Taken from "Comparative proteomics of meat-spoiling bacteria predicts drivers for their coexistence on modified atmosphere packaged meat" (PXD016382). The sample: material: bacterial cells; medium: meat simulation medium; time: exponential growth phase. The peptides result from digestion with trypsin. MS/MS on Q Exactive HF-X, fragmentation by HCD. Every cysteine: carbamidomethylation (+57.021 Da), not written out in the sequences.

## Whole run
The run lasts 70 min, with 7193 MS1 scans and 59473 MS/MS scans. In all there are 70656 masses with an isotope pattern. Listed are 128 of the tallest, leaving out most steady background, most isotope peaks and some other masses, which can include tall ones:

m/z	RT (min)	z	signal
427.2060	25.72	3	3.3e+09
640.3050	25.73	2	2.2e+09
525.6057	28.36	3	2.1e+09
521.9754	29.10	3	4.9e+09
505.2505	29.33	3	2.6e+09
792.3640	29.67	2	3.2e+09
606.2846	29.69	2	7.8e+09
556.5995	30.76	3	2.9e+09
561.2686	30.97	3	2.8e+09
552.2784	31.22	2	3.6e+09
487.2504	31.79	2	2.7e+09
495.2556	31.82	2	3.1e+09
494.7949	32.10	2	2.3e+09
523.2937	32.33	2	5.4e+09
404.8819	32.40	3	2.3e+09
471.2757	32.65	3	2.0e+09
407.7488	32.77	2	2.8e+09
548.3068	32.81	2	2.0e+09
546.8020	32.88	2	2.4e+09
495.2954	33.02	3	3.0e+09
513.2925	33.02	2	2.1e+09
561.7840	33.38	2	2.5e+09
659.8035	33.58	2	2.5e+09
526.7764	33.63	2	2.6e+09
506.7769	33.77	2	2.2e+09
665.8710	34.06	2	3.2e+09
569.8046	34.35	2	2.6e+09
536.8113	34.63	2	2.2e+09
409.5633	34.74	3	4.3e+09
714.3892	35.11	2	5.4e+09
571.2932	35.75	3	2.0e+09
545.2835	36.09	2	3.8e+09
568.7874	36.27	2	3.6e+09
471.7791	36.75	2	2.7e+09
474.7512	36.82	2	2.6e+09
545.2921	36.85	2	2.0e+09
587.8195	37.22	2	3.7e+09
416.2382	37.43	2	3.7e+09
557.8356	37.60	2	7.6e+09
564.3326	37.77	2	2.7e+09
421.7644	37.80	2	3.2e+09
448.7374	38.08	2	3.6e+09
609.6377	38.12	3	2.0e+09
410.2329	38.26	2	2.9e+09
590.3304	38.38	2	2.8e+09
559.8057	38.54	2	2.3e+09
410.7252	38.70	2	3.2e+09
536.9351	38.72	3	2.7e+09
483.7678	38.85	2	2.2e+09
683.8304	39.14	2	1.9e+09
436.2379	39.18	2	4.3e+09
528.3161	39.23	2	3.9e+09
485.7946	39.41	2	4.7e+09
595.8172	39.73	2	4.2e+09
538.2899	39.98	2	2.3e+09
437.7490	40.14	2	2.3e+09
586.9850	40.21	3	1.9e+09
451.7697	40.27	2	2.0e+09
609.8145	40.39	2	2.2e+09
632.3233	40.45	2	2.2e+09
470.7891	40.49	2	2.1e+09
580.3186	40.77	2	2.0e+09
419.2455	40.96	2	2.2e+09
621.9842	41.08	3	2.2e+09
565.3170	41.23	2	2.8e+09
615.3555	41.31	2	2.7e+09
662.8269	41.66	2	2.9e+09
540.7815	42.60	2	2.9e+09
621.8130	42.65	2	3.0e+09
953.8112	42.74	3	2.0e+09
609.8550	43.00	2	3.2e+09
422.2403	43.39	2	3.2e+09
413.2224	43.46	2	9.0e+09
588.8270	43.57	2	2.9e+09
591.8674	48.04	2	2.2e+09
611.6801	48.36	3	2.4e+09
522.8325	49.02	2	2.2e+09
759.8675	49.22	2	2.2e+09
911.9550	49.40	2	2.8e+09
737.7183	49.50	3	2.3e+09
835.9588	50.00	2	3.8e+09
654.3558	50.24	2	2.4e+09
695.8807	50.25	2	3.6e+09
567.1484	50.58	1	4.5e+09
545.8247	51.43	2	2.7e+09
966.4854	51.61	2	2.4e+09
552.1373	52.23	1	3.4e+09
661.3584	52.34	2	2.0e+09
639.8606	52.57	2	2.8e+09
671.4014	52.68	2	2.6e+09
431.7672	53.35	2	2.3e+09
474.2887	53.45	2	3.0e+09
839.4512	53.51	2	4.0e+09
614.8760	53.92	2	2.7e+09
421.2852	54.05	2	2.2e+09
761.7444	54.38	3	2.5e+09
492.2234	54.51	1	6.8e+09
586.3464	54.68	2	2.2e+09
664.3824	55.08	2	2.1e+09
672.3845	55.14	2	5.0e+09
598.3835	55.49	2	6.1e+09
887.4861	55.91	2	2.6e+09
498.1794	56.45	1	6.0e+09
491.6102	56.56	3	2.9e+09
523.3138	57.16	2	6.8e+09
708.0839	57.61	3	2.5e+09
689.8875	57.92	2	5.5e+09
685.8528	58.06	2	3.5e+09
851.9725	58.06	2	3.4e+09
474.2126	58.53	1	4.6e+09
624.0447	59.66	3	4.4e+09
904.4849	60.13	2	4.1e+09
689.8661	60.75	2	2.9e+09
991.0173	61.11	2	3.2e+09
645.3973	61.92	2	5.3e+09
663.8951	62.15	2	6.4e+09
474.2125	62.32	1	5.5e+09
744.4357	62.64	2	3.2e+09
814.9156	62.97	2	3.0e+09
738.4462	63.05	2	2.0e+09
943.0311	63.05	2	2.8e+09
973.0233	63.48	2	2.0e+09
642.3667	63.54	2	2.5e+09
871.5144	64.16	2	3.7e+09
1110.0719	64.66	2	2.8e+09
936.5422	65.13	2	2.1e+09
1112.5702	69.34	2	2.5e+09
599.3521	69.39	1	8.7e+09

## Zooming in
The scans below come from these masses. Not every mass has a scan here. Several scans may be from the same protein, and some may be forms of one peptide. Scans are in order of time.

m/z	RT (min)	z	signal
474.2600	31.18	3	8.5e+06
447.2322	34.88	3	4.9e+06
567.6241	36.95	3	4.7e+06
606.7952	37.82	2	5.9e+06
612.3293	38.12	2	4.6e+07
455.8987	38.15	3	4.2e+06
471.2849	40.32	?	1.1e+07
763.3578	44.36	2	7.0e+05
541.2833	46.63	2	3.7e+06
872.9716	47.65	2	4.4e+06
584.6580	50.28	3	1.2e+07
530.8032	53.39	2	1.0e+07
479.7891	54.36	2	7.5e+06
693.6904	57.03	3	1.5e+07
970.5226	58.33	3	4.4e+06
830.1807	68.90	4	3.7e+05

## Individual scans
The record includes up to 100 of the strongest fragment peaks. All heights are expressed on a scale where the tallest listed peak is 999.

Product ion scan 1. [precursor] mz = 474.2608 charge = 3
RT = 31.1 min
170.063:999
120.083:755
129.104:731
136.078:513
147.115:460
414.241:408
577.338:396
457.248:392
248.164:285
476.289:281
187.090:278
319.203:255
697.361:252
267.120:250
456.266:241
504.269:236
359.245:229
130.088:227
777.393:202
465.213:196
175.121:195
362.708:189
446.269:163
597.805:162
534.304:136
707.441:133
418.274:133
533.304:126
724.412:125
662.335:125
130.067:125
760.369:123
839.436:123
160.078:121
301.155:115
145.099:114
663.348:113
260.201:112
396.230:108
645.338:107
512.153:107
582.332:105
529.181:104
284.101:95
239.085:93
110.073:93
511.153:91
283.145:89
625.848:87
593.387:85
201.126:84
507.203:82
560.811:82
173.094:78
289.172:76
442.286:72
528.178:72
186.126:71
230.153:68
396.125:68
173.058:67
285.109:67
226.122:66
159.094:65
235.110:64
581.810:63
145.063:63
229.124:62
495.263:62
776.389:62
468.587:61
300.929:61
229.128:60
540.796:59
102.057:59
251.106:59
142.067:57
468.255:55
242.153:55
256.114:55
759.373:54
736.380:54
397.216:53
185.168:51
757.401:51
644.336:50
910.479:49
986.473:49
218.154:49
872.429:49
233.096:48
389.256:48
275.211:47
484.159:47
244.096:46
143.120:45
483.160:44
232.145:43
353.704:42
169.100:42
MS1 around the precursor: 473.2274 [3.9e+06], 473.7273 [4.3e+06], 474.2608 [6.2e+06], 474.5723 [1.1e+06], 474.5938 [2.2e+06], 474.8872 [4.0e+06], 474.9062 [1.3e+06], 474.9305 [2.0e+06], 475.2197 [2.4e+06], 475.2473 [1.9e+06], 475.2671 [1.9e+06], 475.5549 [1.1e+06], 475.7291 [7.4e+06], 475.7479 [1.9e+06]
Fragment annotation: 120.08: Imm-F, 129.10: y1-H2O, 130.09: y1-NH3, 145.06: a2, 147.12: y1, 173.06: b2, 275.21: y2, 283.15: b3-H2O, 289.17: y5(2+), 301.16: b3, 353.70: y6-H2O(2+), 362.71: y6(2+), 389.26: y3, 396.23: b4-H2O, 397.22: b4-NH3, 414.24: b4, 468.26: parent-H2O(3+), 468.59: parent-NH3(3+), 476.29: y4, 495.26: y9-H2O(2+), 504.27: y9(2+), 560.81: y10(2+), 577.34: y5, 582.33: b6, 697.36: b7, 724.41: y6, 839.44: y7, 910.48: y8
Match: DGKLPADFTSNKK (prob. 99%)
Source protein: ATP-dependent RecD2 DNA helicase (recD2, A0AAW8RB25)

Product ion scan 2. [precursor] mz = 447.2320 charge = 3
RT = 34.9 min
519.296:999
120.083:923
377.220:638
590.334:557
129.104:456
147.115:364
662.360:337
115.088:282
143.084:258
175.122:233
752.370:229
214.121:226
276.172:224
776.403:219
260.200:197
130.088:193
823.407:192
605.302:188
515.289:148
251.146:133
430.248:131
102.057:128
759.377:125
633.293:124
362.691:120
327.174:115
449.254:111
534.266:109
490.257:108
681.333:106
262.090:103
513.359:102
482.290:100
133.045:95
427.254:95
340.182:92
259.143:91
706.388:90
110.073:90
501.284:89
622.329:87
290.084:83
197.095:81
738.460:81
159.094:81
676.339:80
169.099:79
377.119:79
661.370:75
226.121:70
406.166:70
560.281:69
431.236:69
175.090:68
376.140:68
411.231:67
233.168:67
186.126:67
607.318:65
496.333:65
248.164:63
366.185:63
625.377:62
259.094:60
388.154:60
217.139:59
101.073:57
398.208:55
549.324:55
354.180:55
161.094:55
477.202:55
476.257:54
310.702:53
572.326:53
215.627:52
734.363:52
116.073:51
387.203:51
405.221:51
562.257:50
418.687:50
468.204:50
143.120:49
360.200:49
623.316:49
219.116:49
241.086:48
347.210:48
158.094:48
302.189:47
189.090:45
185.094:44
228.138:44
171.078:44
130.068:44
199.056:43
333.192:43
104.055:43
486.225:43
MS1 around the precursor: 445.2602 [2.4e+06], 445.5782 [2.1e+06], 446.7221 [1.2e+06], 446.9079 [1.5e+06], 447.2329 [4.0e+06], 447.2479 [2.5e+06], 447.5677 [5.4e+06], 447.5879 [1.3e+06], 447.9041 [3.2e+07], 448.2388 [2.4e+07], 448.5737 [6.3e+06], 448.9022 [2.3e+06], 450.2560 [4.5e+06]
Fragment annotation: 101.07: Imm-Q, 102.06: Imm-E, 110.07: Imm-H, 129.10: y1-H2O, 130.09: y1-NH3, 133.05: a1, 147.12: y1, 260.20: y2, 262.09: a2, 290.08: b2, 377.12: b3, 482.29: y8(2+), 496.33: y4, 590.33: y10(2+), 625.38: y5, 738.46: y6
Match: CESPQIEHVIK (prob. 90%)
Source protein: ATP-dependent RecD2 DNA helicase (recD2, A0AAW8RB25)
Likely interfering peptide: FKEEFAAAATTR, charge 3, m/z 447.90; its peaks: 175.12: y1, 276.17: b2, 377.22: y3, 405.22: b3, 519.30: y5, 534.27: b4, 661.37: y7, 681.33: b5, 752.37: b6, 823.41: b7

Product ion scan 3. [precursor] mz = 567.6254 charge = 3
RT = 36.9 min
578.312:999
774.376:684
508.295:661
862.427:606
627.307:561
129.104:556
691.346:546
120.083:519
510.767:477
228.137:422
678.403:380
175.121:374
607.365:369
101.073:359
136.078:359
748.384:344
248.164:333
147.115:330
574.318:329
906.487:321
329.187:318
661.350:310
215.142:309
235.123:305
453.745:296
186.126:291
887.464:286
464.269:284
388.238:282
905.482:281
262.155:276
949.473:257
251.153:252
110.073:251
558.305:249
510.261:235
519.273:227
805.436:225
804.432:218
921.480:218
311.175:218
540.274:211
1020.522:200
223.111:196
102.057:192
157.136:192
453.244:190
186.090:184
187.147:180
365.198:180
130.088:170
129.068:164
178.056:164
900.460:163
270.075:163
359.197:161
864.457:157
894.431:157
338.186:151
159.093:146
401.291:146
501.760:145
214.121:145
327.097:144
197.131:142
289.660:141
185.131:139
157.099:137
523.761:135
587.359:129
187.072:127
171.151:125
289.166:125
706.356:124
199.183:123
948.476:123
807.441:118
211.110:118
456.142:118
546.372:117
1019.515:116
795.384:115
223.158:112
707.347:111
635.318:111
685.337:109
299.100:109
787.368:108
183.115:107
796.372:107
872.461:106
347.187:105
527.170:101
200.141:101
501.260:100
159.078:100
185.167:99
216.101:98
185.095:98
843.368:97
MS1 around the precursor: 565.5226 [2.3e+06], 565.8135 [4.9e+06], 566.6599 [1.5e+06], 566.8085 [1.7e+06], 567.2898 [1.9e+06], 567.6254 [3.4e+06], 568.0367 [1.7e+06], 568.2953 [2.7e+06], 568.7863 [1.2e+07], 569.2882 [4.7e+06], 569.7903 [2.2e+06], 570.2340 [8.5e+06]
Fragment annotation: 101.07: a1, 102.06: Imm-E, 120.08: Imm-F, 129.10: y1-H2O, 130.09: y1-NH3, 136.08: Imm-Y, 147.12: y1, 248.16: y2, 359.20: y3-H2O, 540.27: y4, 627.31: y5, 685.34: b6, 774.38: y6, 795.38: b7-H2O, 796.37: b7-NH3, 887.46: y7
Match: QKQNEGQLFSYETK selected as M+1 (prob. 99%)
Source protein: Uncharacterized protein (CKN69_04145, A0A7Z8D048)

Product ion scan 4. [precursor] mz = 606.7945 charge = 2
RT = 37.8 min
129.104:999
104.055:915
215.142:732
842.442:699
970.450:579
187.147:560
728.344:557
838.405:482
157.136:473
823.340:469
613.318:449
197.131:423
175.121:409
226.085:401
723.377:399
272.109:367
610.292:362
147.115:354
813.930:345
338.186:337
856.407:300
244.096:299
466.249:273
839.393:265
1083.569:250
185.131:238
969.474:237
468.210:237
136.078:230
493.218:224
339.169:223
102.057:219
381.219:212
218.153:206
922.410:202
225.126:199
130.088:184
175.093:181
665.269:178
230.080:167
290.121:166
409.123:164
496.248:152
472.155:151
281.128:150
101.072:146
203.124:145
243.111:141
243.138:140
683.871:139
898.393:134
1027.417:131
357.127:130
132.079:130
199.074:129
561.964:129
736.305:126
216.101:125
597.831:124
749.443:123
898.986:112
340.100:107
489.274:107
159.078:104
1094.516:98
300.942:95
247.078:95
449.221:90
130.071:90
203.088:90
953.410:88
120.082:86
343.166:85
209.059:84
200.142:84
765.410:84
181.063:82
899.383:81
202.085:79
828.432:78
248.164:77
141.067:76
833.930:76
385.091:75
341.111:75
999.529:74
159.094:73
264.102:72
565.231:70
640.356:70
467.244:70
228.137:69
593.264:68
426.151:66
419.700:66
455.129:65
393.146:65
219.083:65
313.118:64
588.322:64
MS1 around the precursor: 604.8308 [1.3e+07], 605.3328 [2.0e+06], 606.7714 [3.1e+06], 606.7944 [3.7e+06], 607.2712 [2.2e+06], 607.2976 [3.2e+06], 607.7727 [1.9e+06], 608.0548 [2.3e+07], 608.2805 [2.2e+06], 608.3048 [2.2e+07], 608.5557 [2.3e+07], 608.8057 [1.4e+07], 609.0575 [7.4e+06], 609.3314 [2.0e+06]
Fragment annotation: 101.07: Imm-Q, 102.06: a1, 120.08: Imm-F, 136.08: Imm-Y, 175.12: y1, 215.14: a2, 225.13: b2-H2O, 243.14: b2, 338.19: y2, 339.17: b3-H2O, 419.70: y6-H2O(2+), 449.22: y3-NH3, 466.25: y3, 468.21: b4-NH3, 613.32: y4, 728.34: y5, 856.41: y6, 970.45: y7
Match: ELNQDFQYR (prob. 99%)
Source protein: Uncharacterized protein (CKN69_04145, A0A7Z8D048)
Likely interfering peptide: ENMDLNDYAK, charge 2, m/z 606.77; its peaks: 147.12: y1, 218.15: y2, 244.10: b2, 381.22: y3, 496.25: y4, 610.29: y5, 723.38: y6, 838.41: y7

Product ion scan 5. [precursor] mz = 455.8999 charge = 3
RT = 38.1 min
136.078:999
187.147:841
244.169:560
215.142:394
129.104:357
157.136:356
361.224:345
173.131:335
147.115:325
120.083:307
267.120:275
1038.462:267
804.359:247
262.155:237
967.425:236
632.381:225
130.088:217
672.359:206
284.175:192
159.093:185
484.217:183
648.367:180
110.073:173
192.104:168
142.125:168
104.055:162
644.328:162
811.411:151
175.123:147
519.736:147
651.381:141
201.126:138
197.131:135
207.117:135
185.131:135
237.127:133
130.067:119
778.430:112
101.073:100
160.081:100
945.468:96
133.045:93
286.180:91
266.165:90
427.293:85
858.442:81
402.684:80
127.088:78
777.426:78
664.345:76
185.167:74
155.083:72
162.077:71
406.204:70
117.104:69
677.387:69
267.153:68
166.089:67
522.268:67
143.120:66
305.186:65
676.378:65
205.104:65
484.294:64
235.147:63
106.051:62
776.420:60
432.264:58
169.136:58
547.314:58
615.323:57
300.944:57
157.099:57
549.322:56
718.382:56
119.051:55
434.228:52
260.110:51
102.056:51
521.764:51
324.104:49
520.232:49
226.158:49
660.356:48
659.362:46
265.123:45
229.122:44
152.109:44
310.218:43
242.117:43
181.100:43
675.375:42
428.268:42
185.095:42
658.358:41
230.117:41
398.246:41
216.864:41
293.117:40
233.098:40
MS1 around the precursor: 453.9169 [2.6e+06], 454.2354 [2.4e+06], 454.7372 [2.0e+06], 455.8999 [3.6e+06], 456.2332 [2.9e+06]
Fragment annotation: 110.07: Imm-H, 129.10: y1-H2O, 130.09: y1-NH3, 133.05: Imm-C(cam), 136.08: Imm-Y, 147.12: y1, 187.15: a2, 197.13: b2-H2O, 215.14: b2, 266.17: y2-H2O, 284.18: y2, 286.18: int. TLA, 310.22: b3-H2O, 402.68: y6(2+), 484.22: y7(2+), 484.29: y4, 519.74: y8(2+), 644.33: y5, 804.36: y6, 967.43: y7, 1038.46: y8
Match: ITLAYCCSIHK (prob. 99%)
Source protein: ATP-dependent RecD2 DNA helicase (recD2, A0AAW8RB25)

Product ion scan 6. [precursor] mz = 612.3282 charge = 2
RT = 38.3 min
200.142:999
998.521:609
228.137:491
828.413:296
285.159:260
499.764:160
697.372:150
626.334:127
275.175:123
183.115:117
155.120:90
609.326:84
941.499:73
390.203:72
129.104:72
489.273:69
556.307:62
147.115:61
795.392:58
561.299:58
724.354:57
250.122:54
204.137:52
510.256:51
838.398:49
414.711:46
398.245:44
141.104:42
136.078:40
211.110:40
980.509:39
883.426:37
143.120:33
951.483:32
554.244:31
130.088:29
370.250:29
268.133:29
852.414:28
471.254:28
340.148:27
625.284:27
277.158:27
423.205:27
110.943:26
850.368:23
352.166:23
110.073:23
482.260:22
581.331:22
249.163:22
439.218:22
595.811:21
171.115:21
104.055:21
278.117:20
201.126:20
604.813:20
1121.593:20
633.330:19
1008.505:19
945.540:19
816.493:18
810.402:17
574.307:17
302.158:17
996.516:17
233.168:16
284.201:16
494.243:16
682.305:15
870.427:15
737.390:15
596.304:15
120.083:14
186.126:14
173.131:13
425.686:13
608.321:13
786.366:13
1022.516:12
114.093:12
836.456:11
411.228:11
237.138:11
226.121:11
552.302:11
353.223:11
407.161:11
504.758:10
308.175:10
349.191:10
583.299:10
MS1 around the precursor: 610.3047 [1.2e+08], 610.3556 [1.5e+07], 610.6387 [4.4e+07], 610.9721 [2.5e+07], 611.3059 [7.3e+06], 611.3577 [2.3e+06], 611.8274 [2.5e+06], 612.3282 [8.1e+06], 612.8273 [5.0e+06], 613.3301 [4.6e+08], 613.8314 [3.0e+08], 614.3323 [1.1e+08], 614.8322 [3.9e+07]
Fragment annotation: 129.10: y1-H2O, 130.09: y1-NH3, 136.08: Imm-Y, 147.12: y1, 200.14: a2, 211.11: b2-NH3, 228.14: b2, 411.23: b4-NH3, 633.33: y6, 883.43: y8, 996.52: y9
Match: LNISYGDSQVK (prob. 90%)
Source protein: ATP-dependent RecD2 DNA helicase (recD2, A0AAW8RB25)

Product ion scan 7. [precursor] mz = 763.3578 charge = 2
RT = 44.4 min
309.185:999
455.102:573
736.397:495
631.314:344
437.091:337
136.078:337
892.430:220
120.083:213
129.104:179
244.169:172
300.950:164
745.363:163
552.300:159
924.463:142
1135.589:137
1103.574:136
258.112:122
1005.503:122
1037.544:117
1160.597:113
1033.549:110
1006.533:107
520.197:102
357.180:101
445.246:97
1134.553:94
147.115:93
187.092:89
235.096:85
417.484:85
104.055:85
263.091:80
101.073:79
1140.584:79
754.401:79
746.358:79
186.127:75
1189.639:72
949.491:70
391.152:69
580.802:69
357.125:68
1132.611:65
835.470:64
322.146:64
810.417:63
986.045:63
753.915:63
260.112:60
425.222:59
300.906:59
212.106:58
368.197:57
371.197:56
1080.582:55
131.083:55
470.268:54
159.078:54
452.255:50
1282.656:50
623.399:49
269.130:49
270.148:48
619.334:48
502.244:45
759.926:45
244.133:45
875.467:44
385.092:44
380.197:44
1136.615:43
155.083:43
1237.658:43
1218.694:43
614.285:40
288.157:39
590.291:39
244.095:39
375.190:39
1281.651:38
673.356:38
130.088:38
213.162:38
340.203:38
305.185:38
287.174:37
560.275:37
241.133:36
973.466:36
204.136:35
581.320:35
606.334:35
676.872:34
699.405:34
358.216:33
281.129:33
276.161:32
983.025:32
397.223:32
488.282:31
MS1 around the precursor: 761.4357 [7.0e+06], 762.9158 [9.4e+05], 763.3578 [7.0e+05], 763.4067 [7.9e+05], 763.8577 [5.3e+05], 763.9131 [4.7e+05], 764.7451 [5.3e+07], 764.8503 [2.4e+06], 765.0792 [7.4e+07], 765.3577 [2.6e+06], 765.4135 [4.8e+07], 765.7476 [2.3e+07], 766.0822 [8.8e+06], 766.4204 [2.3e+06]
Fragment annotation: 101.07: Imm-Q, 104.06: Imm-M, 120.08: Imm-F, 129.10: y1-H2O, 130.09: y1-NH3, 147.12: y1, 186.13: y2-H2O, 204.14: y2, 235.10: a2, 263.09: b2, 287.17: y3-H2O, 288.16: y3-NH3, 305.19: y3, 391.15: b3, 520.20: b4, 614.29: y6-NH3, 631.31: y6, 745.36: y7, 892.43: y8, 1005.50: y9, 1134.55: y10
Match: MMQEIFNPNDTGK selected as M+1 (prob. 99%)
Source protein: ATP-dependent RecD2 DNA helicase (recD2, A0AAW8RB25)

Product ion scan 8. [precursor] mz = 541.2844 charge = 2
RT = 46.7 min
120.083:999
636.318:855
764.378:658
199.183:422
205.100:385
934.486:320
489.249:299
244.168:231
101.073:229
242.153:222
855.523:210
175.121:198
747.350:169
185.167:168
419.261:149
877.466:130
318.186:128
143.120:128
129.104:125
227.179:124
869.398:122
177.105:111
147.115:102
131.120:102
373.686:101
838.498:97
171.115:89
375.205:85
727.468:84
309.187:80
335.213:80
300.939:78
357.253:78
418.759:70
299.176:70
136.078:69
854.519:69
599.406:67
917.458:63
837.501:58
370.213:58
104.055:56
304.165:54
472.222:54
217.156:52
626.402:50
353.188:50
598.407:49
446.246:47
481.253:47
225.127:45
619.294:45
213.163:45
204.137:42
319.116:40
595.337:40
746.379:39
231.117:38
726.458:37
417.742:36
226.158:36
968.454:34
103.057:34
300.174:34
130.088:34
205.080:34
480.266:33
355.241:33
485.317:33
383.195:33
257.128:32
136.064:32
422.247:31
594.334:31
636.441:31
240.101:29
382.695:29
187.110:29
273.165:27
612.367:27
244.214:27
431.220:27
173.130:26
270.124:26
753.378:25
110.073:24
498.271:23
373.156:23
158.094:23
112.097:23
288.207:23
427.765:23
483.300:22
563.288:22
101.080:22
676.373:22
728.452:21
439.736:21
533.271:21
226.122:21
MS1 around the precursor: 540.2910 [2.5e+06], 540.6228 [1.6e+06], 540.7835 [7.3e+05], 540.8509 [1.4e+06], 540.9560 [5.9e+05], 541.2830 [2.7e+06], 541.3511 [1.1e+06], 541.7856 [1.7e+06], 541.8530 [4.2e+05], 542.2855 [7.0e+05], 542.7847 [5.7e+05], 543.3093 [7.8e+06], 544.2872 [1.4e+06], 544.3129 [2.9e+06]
Fragment annotation: 101.07: Imm-Q, 120.08: Imm-F, 143.12: int. GL-CO, 158.09: y1-NH3, 171.12: int. GL, 175.12: y1, 177.11: a2, 205.10: b2, 242.15: int. LQ, 299.18: int. GLQ, 300.17: b3-H2O, 304.17: y2, 318.19: b3, 373.69: y6-H2O(2+), 375.21: y3, 382.70: y6(2+), 446.25: b4, 472.22: y4-NH3, 489.25: y4, 619.29: y5-NH3, 636.32: y5, 747.35: y6-NH3, 764.38: y6, 877.47: y7, 917.46: y8-NH3, 934.49: y8
Match: FGLQFNAER (prob. 99%)
Source protein: ATP-dependent RecD2 DNA helicase (recD2, A0AAW8RB25)
Likely interfering peptide: LIQQLQLPK, charge 2, m/z 540.85; its peaks: 147.12: y1, 227.18: b2, 244.17: y2, 355.24: b3, 357.25: y3, 483.30: b4, 485.32: y4, 726.46: y6, 854.52: y7

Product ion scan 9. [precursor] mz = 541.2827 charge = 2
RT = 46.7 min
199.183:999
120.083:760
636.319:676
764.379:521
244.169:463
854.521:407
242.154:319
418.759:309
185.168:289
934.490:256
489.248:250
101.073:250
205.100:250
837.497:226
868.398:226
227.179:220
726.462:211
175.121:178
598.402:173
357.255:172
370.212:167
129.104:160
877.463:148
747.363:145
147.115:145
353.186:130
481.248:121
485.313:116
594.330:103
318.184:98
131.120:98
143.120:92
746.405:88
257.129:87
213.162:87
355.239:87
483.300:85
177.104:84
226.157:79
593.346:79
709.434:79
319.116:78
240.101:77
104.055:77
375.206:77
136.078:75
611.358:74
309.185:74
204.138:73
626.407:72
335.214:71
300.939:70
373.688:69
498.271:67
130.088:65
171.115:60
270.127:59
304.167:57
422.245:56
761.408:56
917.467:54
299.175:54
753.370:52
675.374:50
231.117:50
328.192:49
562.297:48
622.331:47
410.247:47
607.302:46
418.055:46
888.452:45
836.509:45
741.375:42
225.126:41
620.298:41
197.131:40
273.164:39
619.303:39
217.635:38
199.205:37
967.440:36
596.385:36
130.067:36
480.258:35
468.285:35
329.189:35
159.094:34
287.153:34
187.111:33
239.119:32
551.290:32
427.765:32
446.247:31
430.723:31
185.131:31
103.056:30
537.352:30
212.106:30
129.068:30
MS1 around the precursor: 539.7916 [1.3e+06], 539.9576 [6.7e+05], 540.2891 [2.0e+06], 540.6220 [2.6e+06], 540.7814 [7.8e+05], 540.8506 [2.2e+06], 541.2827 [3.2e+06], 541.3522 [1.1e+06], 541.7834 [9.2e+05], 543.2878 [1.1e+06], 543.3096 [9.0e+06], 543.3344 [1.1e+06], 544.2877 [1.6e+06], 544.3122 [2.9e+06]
Same precursor as scan 8 and at about the same time. The peaks in common include that scan's y1, y2, y3, y4, y5, y6, y7 and y8.
Fragment annotation: 101.07: Imm-Q, 120.08: Imm-F, 175.12: y1, 177.10: a2, 205.10: b2, 299.18: int. GLQ, 304.17: y2, 318.18: b3, 373.69: y6-H2O(2+), 375.21: y3, 430.72: y7-NH3(2+), 446.25: b4, 489.25: y4, 636.32: y5, 764.38: y6, 877.46: y7, 917.47: y8-NH3, 934.49: y8
Match: FGLQFNAER (prob. 99%)
Source protein: ATP-dependent RecD2 DNA helicase (recD2, A0AAW8RB25)
Likely interfering peptide: LIQQLQLPK, charge 2, m/z 540.85; its peaks: 147.12: y1, 227.18: b2, 244.17: y2, 355.24: b3, 357.26: y3, 483.30: b4, 485.31: y4, 596.39: b5, 598.40: y5, 726.46: y6, 854.52: y7

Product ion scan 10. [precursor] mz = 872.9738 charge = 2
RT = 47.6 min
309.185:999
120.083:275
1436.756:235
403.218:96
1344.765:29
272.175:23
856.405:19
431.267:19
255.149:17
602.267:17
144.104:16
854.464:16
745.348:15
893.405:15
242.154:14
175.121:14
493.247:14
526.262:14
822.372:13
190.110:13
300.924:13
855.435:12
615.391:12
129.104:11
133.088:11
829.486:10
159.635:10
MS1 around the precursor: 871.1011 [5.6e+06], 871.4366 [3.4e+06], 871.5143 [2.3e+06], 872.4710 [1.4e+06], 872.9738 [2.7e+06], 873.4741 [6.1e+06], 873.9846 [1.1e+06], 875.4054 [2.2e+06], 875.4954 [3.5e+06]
Fragment annotation: nothing assigned
Match: no reliable match

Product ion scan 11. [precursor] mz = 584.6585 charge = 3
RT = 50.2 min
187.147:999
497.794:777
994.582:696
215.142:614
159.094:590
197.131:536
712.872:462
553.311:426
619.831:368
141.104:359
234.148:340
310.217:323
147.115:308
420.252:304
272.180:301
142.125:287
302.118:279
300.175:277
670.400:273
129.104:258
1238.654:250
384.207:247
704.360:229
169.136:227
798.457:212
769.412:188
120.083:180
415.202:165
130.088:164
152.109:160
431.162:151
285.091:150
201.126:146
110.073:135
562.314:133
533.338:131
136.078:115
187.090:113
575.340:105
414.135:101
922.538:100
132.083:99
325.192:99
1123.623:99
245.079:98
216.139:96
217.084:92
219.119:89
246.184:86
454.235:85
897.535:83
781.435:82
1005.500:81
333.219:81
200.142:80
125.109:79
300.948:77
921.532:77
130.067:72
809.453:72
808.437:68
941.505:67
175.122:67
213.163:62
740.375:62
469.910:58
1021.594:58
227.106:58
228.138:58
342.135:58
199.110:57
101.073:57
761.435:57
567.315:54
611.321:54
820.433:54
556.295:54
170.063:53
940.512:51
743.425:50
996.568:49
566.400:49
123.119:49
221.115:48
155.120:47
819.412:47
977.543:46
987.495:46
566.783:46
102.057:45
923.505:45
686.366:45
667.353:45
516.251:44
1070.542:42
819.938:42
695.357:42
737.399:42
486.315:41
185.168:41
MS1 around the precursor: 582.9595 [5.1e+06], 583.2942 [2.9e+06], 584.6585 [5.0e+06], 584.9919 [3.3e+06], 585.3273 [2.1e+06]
Fragment annotation: 101.07: Imm-Q, 102.06: Imm-E, 110.07: Imm-H, 129.10: y1-H2O, 130.09: y1-NH3, 147.12: y1, 159.09: Imm-W, 187.15: a2, 197.13: b2-H2O, 199.11: int. EP-CO, 200.14: int. VQ-CO, 201.13: int. IS, 215.14: b2, 216.14: y2-H2O, 217.08: int. DE-CO, 227.11: int. EP, 228.14: int. VQ, 234.15: y2, 245.08: int. DE, 272.18: int. LW-CO, 300.18: int. LW, 302.12: int. WD, 310.22: b3-H2O, 325.19: int. PVQ, 333.22: y3, 342.14: int. DEP, 415.20: int. LWD, 420.25: y4, 431.16: int. WDE, 454.24: int. EPVQ, 497.79: y9(2+), 516.25: int. TLWD, 533.34: y5, 553.31: y10-H2O(2+), 562.31: y10(2+), 575.34: int. PVQHI, 611.32: b5-H2O, 619.83: y11(2+), 670.40: y6, 704.36: y12-NH3(2+), 712.87: y12(2+), 740.38: b6-H2O, 769.41: y13(2+), 781.44: y7-NH3, 798.46: y7, 819.94: y14(2+), 820.43: y14(2+) iso1, 897.54: y8, 994.58: y9, 1123.62: y10, 1238.65: y11
Match: LTLWDEPVQHISVSK (prob. 99%)
Source protein: Uncharacterized protein (CKN69_04145, A0A7Z8D048)

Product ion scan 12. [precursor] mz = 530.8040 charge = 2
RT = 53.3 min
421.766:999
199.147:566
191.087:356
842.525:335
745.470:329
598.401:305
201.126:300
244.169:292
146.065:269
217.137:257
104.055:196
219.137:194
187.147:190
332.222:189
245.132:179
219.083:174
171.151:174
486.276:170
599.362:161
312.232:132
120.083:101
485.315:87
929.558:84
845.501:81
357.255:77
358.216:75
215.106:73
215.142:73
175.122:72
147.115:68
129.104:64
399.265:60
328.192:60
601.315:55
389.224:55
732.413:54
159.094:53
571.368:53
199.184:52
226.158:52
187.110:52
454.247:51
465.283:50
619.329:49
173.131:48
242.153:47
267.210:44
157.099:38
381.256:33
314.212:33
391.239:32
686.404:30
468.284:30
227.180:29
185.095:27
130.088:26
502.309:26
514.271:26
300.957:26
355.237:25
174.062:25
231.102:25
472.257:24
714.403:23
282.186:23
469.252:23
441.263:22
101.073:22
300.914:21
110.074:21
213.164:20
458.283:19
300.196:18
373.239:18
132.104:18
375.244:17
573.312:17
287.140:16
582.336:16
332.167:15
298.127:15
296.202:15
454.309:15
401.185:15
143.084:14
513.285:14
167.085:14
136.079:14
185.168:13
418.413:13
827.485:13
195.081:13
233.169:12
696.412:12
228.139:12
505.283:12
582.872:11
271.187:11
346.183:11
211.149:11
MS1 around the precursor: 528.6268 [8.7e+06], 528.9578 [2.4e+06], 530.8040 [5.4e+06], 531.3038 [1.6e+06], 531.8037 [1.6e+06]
Fragment annotation: 101.07: Imm-Q, 104.06: Imm-M, 120.08: Imm-F, 129.10: y1-H2O, 130.09: y1-NH3, 147.12: y1, 157.10: int. SP-CO, 167.09: int. SP-H2O, 185.10: int. SP, 191.09: a2, 211.15: int. LP, 217.14: int. PF-CO, 219.08: b2, 226.16: y2-H2O, 242.15: int. LQ, 244.17: y2, 245.13: int. PF, 298.13: b3-H2O, 332.17: int. SPF, 355.24: int. LQL, 357.26: y3, 358.22: int. PFL, 373.24: y6(2+), 389.22: int. FLQ, 421.77: y7(2+), 465.28: y8(2+), 468.28: y4-NH3, 485.32: y4, 486.28: int. PFLQ, 502.31: int. FLQL, 598.40: y5, 599.36: int. PFLQL, 745.47: y6, 842.53: y7, 929.56: y8
Match: MSPFLQLPK (prob. 99%)
Source protein: Uncharacterized protein (CKN69_04145, A0A7Z8D048)

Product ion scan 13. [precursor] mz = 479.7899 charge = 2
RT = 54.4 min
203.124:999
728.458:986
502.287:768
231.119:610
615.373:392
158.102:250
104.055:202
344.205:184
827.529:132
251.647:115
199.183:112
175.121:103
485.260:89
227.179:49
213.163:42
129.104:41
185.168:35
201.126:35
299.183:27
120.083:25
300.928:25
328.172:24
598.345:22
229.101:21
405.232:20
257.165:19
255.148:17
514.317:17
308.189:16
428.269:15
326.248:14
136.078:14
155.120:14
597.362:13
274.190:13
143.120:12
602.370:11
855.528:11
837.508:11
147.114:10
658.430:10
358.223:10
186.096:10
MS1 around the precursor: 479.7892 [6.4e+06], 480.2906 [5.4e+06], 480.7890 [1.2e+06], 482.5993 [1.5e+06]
Fragment annotation: 104.06: Imm-M, 175.12: y1, 185.17: int. VI-CO, 199.18: int. IL-CO, 203.12: a2, 213.16: int. VI, 227.18: int. IL, 229.10: int. PM, 231.12: b2, 251.65: y4(2+), 257.17: y2-NH3, 274.19: y2, 308.19: y5(2+), 326.25: int. VIL, 328.17: int. PMV, 344.21: b3, 405.23: y3, 485.26: y4-NH3, 502.29: y4, 598.35: y5-NH3, 615.37: y5, 728.46: y6, 827.53: y7
Match: MVILPMVR (prob. 99%)
Source protein: ATP-dependent RecD2 DNA helicase (recD2, A0AAW8RB25)

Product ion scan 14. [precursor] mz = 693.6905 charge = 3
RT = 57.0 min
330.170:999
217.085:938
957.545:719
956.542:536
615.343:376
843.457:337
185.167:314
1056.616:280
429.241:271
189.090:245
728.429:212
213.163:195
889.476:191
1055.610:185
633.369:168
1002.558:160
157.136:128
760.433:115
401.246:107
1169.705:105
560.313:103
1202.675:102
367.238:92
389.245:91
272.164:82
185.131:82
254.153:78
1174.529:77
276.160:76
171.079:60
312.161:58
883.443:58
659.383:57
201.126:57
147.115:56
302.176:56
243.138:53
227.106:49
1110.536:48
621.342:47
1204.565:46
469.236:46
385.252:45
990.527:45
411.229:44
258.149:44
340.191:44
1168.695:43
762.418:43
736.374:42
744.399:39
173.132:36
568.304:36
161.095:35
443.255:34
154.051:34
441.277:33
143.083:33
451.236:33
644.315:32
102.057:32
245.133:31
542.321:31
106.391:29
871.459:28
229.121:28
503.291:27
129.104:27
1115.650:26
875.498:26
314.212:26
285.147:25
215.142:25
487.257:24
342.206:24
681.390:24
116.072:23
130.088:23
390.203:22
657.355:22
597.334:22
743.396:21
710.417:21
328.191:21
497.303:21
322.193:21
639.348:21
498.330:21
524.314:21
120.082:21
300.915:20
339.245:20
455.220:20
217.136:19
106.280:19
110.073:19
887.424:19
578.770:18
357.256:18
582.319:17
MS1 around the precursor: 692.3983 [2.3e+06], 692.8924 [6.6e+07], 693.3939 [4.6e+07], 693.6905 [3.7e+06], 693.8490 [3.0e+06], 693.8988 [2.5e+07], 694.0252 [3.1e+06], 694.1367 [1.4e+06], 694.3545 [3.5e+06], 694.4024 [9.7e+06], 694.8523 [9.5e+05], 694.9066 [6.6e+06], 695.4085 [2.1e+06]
Fragment annotation: 102.06: Imm-E, 110.07: Imm-H, 120.08: Imm-F, 129.10: y1-H2O, 130.09: y1-NH3, 147.12: y1, 161.10: a2, 171.08: b2-H2O, 189.09: b2, 258.15: y2-H2O, 276.16: y2, 389.25: y3, 487.26: y8-NH3(2+), 633.37: y5, 743.40: y13(2+), 744.40: y6-H2O, 762.42: y6, 875.50: y7, 990.53: y8, 1204.57: b11
Match: STEYLHSSLADLEPFLEK (prob. 99%)
Source protein: Uncharacterized protein (CKN69_04145, A0A7Z8D048)
Likely interfering peptide: ALSLLETVGLQDK, charge 2, m/z 693.91; its peaks: 185.13: b2, 272.16: b3, 385.25: b4, 390.20: y3, 503.29: y4, 560.31: y5, 659.38: y6, 728.43: b7, 760.43: y7, 889.48: y8, 1002.56: y9, 1115.65: y10, 1202.68: y11

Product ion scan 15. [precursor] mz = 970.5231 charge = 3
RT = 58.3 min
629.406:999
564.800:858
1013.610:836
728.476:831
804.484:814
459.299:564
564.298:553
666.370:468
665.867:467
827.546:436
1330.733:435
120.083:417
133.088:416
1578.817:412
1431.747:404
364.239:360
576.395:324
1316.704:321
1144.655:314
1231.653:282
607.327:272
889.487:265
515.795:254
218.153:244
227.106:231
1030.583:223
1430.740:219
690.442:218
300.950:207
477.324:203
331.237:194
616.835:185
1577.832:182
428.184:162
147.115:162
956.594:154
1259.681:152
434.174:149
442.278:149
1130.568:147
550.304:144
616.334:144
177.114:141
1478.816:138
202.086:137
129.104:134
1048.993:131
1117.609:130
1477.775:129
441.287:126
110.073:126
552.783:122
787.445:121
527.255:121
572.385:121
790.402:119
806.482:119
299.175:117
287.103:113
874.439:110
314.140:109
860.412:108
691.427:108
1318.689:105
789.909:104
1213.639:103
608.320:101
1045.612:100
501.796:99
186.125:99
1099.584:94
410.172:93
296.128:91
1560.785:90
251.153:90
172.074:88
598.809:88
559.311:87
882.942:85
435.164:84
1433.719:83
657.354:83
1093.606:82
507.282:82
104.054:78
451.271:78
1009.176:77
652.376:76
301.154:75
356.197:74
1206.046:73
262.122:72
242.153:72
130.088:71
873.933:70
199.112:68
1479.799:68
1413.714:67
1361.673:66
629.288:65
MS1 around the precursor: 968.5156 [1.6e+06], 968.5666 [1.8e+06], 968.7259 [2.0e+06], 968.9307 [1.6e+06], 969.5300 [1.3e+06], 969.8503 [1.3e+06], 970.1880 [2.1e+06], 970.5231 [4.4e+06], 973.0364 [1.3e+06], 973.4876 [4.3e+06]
Fragment annotation: 104.05: Imm-M, 110.07: Imm-H, 120.08: Imm-F, 129.10: y1-H2O, 130.09: y1-NH3, 147.12: y1, 172.07: int. NG, 199.11: int. PE-CO, 202.09: int. SN, 218.15: y2, 227.11: int. PE, 242.15: int. IQ, 251.15: int. LH, 262.12: int. FN, 287.10: int. NGD, 296.13: int. PES-H2O, 299.18: int. GIQ, 301.15: int. SNV, 314.14: int. PES, 331.24: y3, 364.24: b3, 428.18: int. NPES, 434.17: int. FNGD, 441.29: y4-H2O, 451.27: b8(2+), 459.30: y4, 477.32: b4, 507.28: b9-NH3(2+), 515.80: b9(2+), 527.26: int. PESNV, 550.30: b10-H2O(2+), 559.31: b10(2+), 572.39: y5, 576.40: b5, 607.33: b11-H2O(2+), 616.33: b11(2+), 616.84: b11(2+) iso1, 629.41: y6, 657.35: b12-NH3(2+), 665.87: b12(2+), 666.37: b12(2+) iso1, 690.44: b6, 728.48: y7, 804.48: b7, 827.55: y8, 873.93: b16-NH3(2+), 874.44: b16-NH3(2+) iso1, 956.59: y9, 1013.61: y10, 1030.58: b9, 1117.61: b10, 1144.66: y11, 1213.64: b11-H2O, 1231.65: b11, 1259.68: y12, 1316.70: y13, 1330.73: b12, 1413.71: y14-NH3, 1430.74: y14, 1431.75: y14 iso1, 1560.79: y15-NH3, 1577.83: y15
Match: ILHLVNNPESNVFNGDMGEVVGIQLAK selected as M+2 (prob. 55%) / ILHLVNNPESNVFN[Deamidated]GDMGEVVGIQLAK selected as M+1 (prob. 40%)
The 1 Da shift has two readings: isotope or deamidation.
Source protein: ATP-dependent RecD2 DNA helicase (recD2, A0AAW8RB25)

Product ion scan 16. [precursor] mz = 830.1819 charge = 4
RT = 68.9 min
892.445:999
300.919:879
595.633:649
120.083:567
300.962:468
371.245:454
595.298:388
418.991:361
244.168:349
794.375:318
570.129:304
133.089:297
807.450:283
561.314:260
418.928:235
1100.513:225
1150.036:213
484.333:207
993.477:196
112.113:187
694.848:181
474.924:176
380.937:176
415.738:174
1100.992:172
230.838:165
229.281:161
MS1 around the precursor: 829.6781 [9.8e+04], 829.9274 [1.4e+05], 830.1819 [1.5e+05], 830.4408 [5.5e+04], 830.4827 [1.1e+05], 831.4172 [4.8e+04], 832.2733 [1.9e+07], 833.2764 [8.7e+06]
Fragment annotation: nothing assigned
Match: unknown

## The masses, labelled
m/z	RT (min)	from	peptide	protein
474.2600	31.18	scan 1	DGKLPADFTSNKK	recD2
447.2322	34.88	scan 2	CESPQIEHVIK	recD2
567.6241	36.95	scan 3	QKQNEGQLFSYETK selected as M+1	Uncharacterized protein (A0A7Z8D048)
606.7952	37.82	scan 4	ELNQDFQYR	Uncharacterized protein (A0A7Z8D048)
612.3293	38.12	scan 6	LNISYGDSQVK	recD2
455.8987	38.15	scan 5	ITLAYCCSIHK	recD2
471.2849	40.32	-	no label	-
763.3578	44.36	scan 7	MMQEIFNPNDTGK selected as M+1	recD2
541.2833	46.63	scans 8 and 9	FGLQFNAER	recD2
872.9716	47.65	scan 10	no label	-
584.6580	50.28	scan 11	LTLWDEPVQHISVSK	Uncharacterized protein (A0A7Z8D048)
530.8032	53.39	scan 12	MSPFLQLPK	Uncharacterized protein (A0A7Z8D048)
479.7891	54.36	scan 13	MVILPMVR	recD2
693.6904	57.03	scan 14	STEYLHSSLADLEPFLEK	Uncharacterized protein (A0A7Z8D048)
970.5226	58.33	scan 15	ILHLVNNPESNVFNGDMGEVVGIQLAK selected as M+2 (uncertain)	recD2
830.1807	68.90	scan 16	no label	-

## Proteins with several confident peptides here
- Scans 1, 2, 5, 6, 7, 8, 9, 13 and 15: 8 peptides of ATP-dependent RecD2 DNA helicase (recD2, A0AAW8RB25). These scans cover residues 79-87, 340-350, 531-543, 550-560, 595-607, 624-650, 678-688 and 696-703 of its 842 residues.
- Scans 3, 4, 11, 12 and 14: 5 peptides of Uncharacterized protein (CKN69_04145, A0A7Z8D048). These scans cover residues 61-78, 117-131, 238-251, 254-262 and 303-311 of its 347 residues.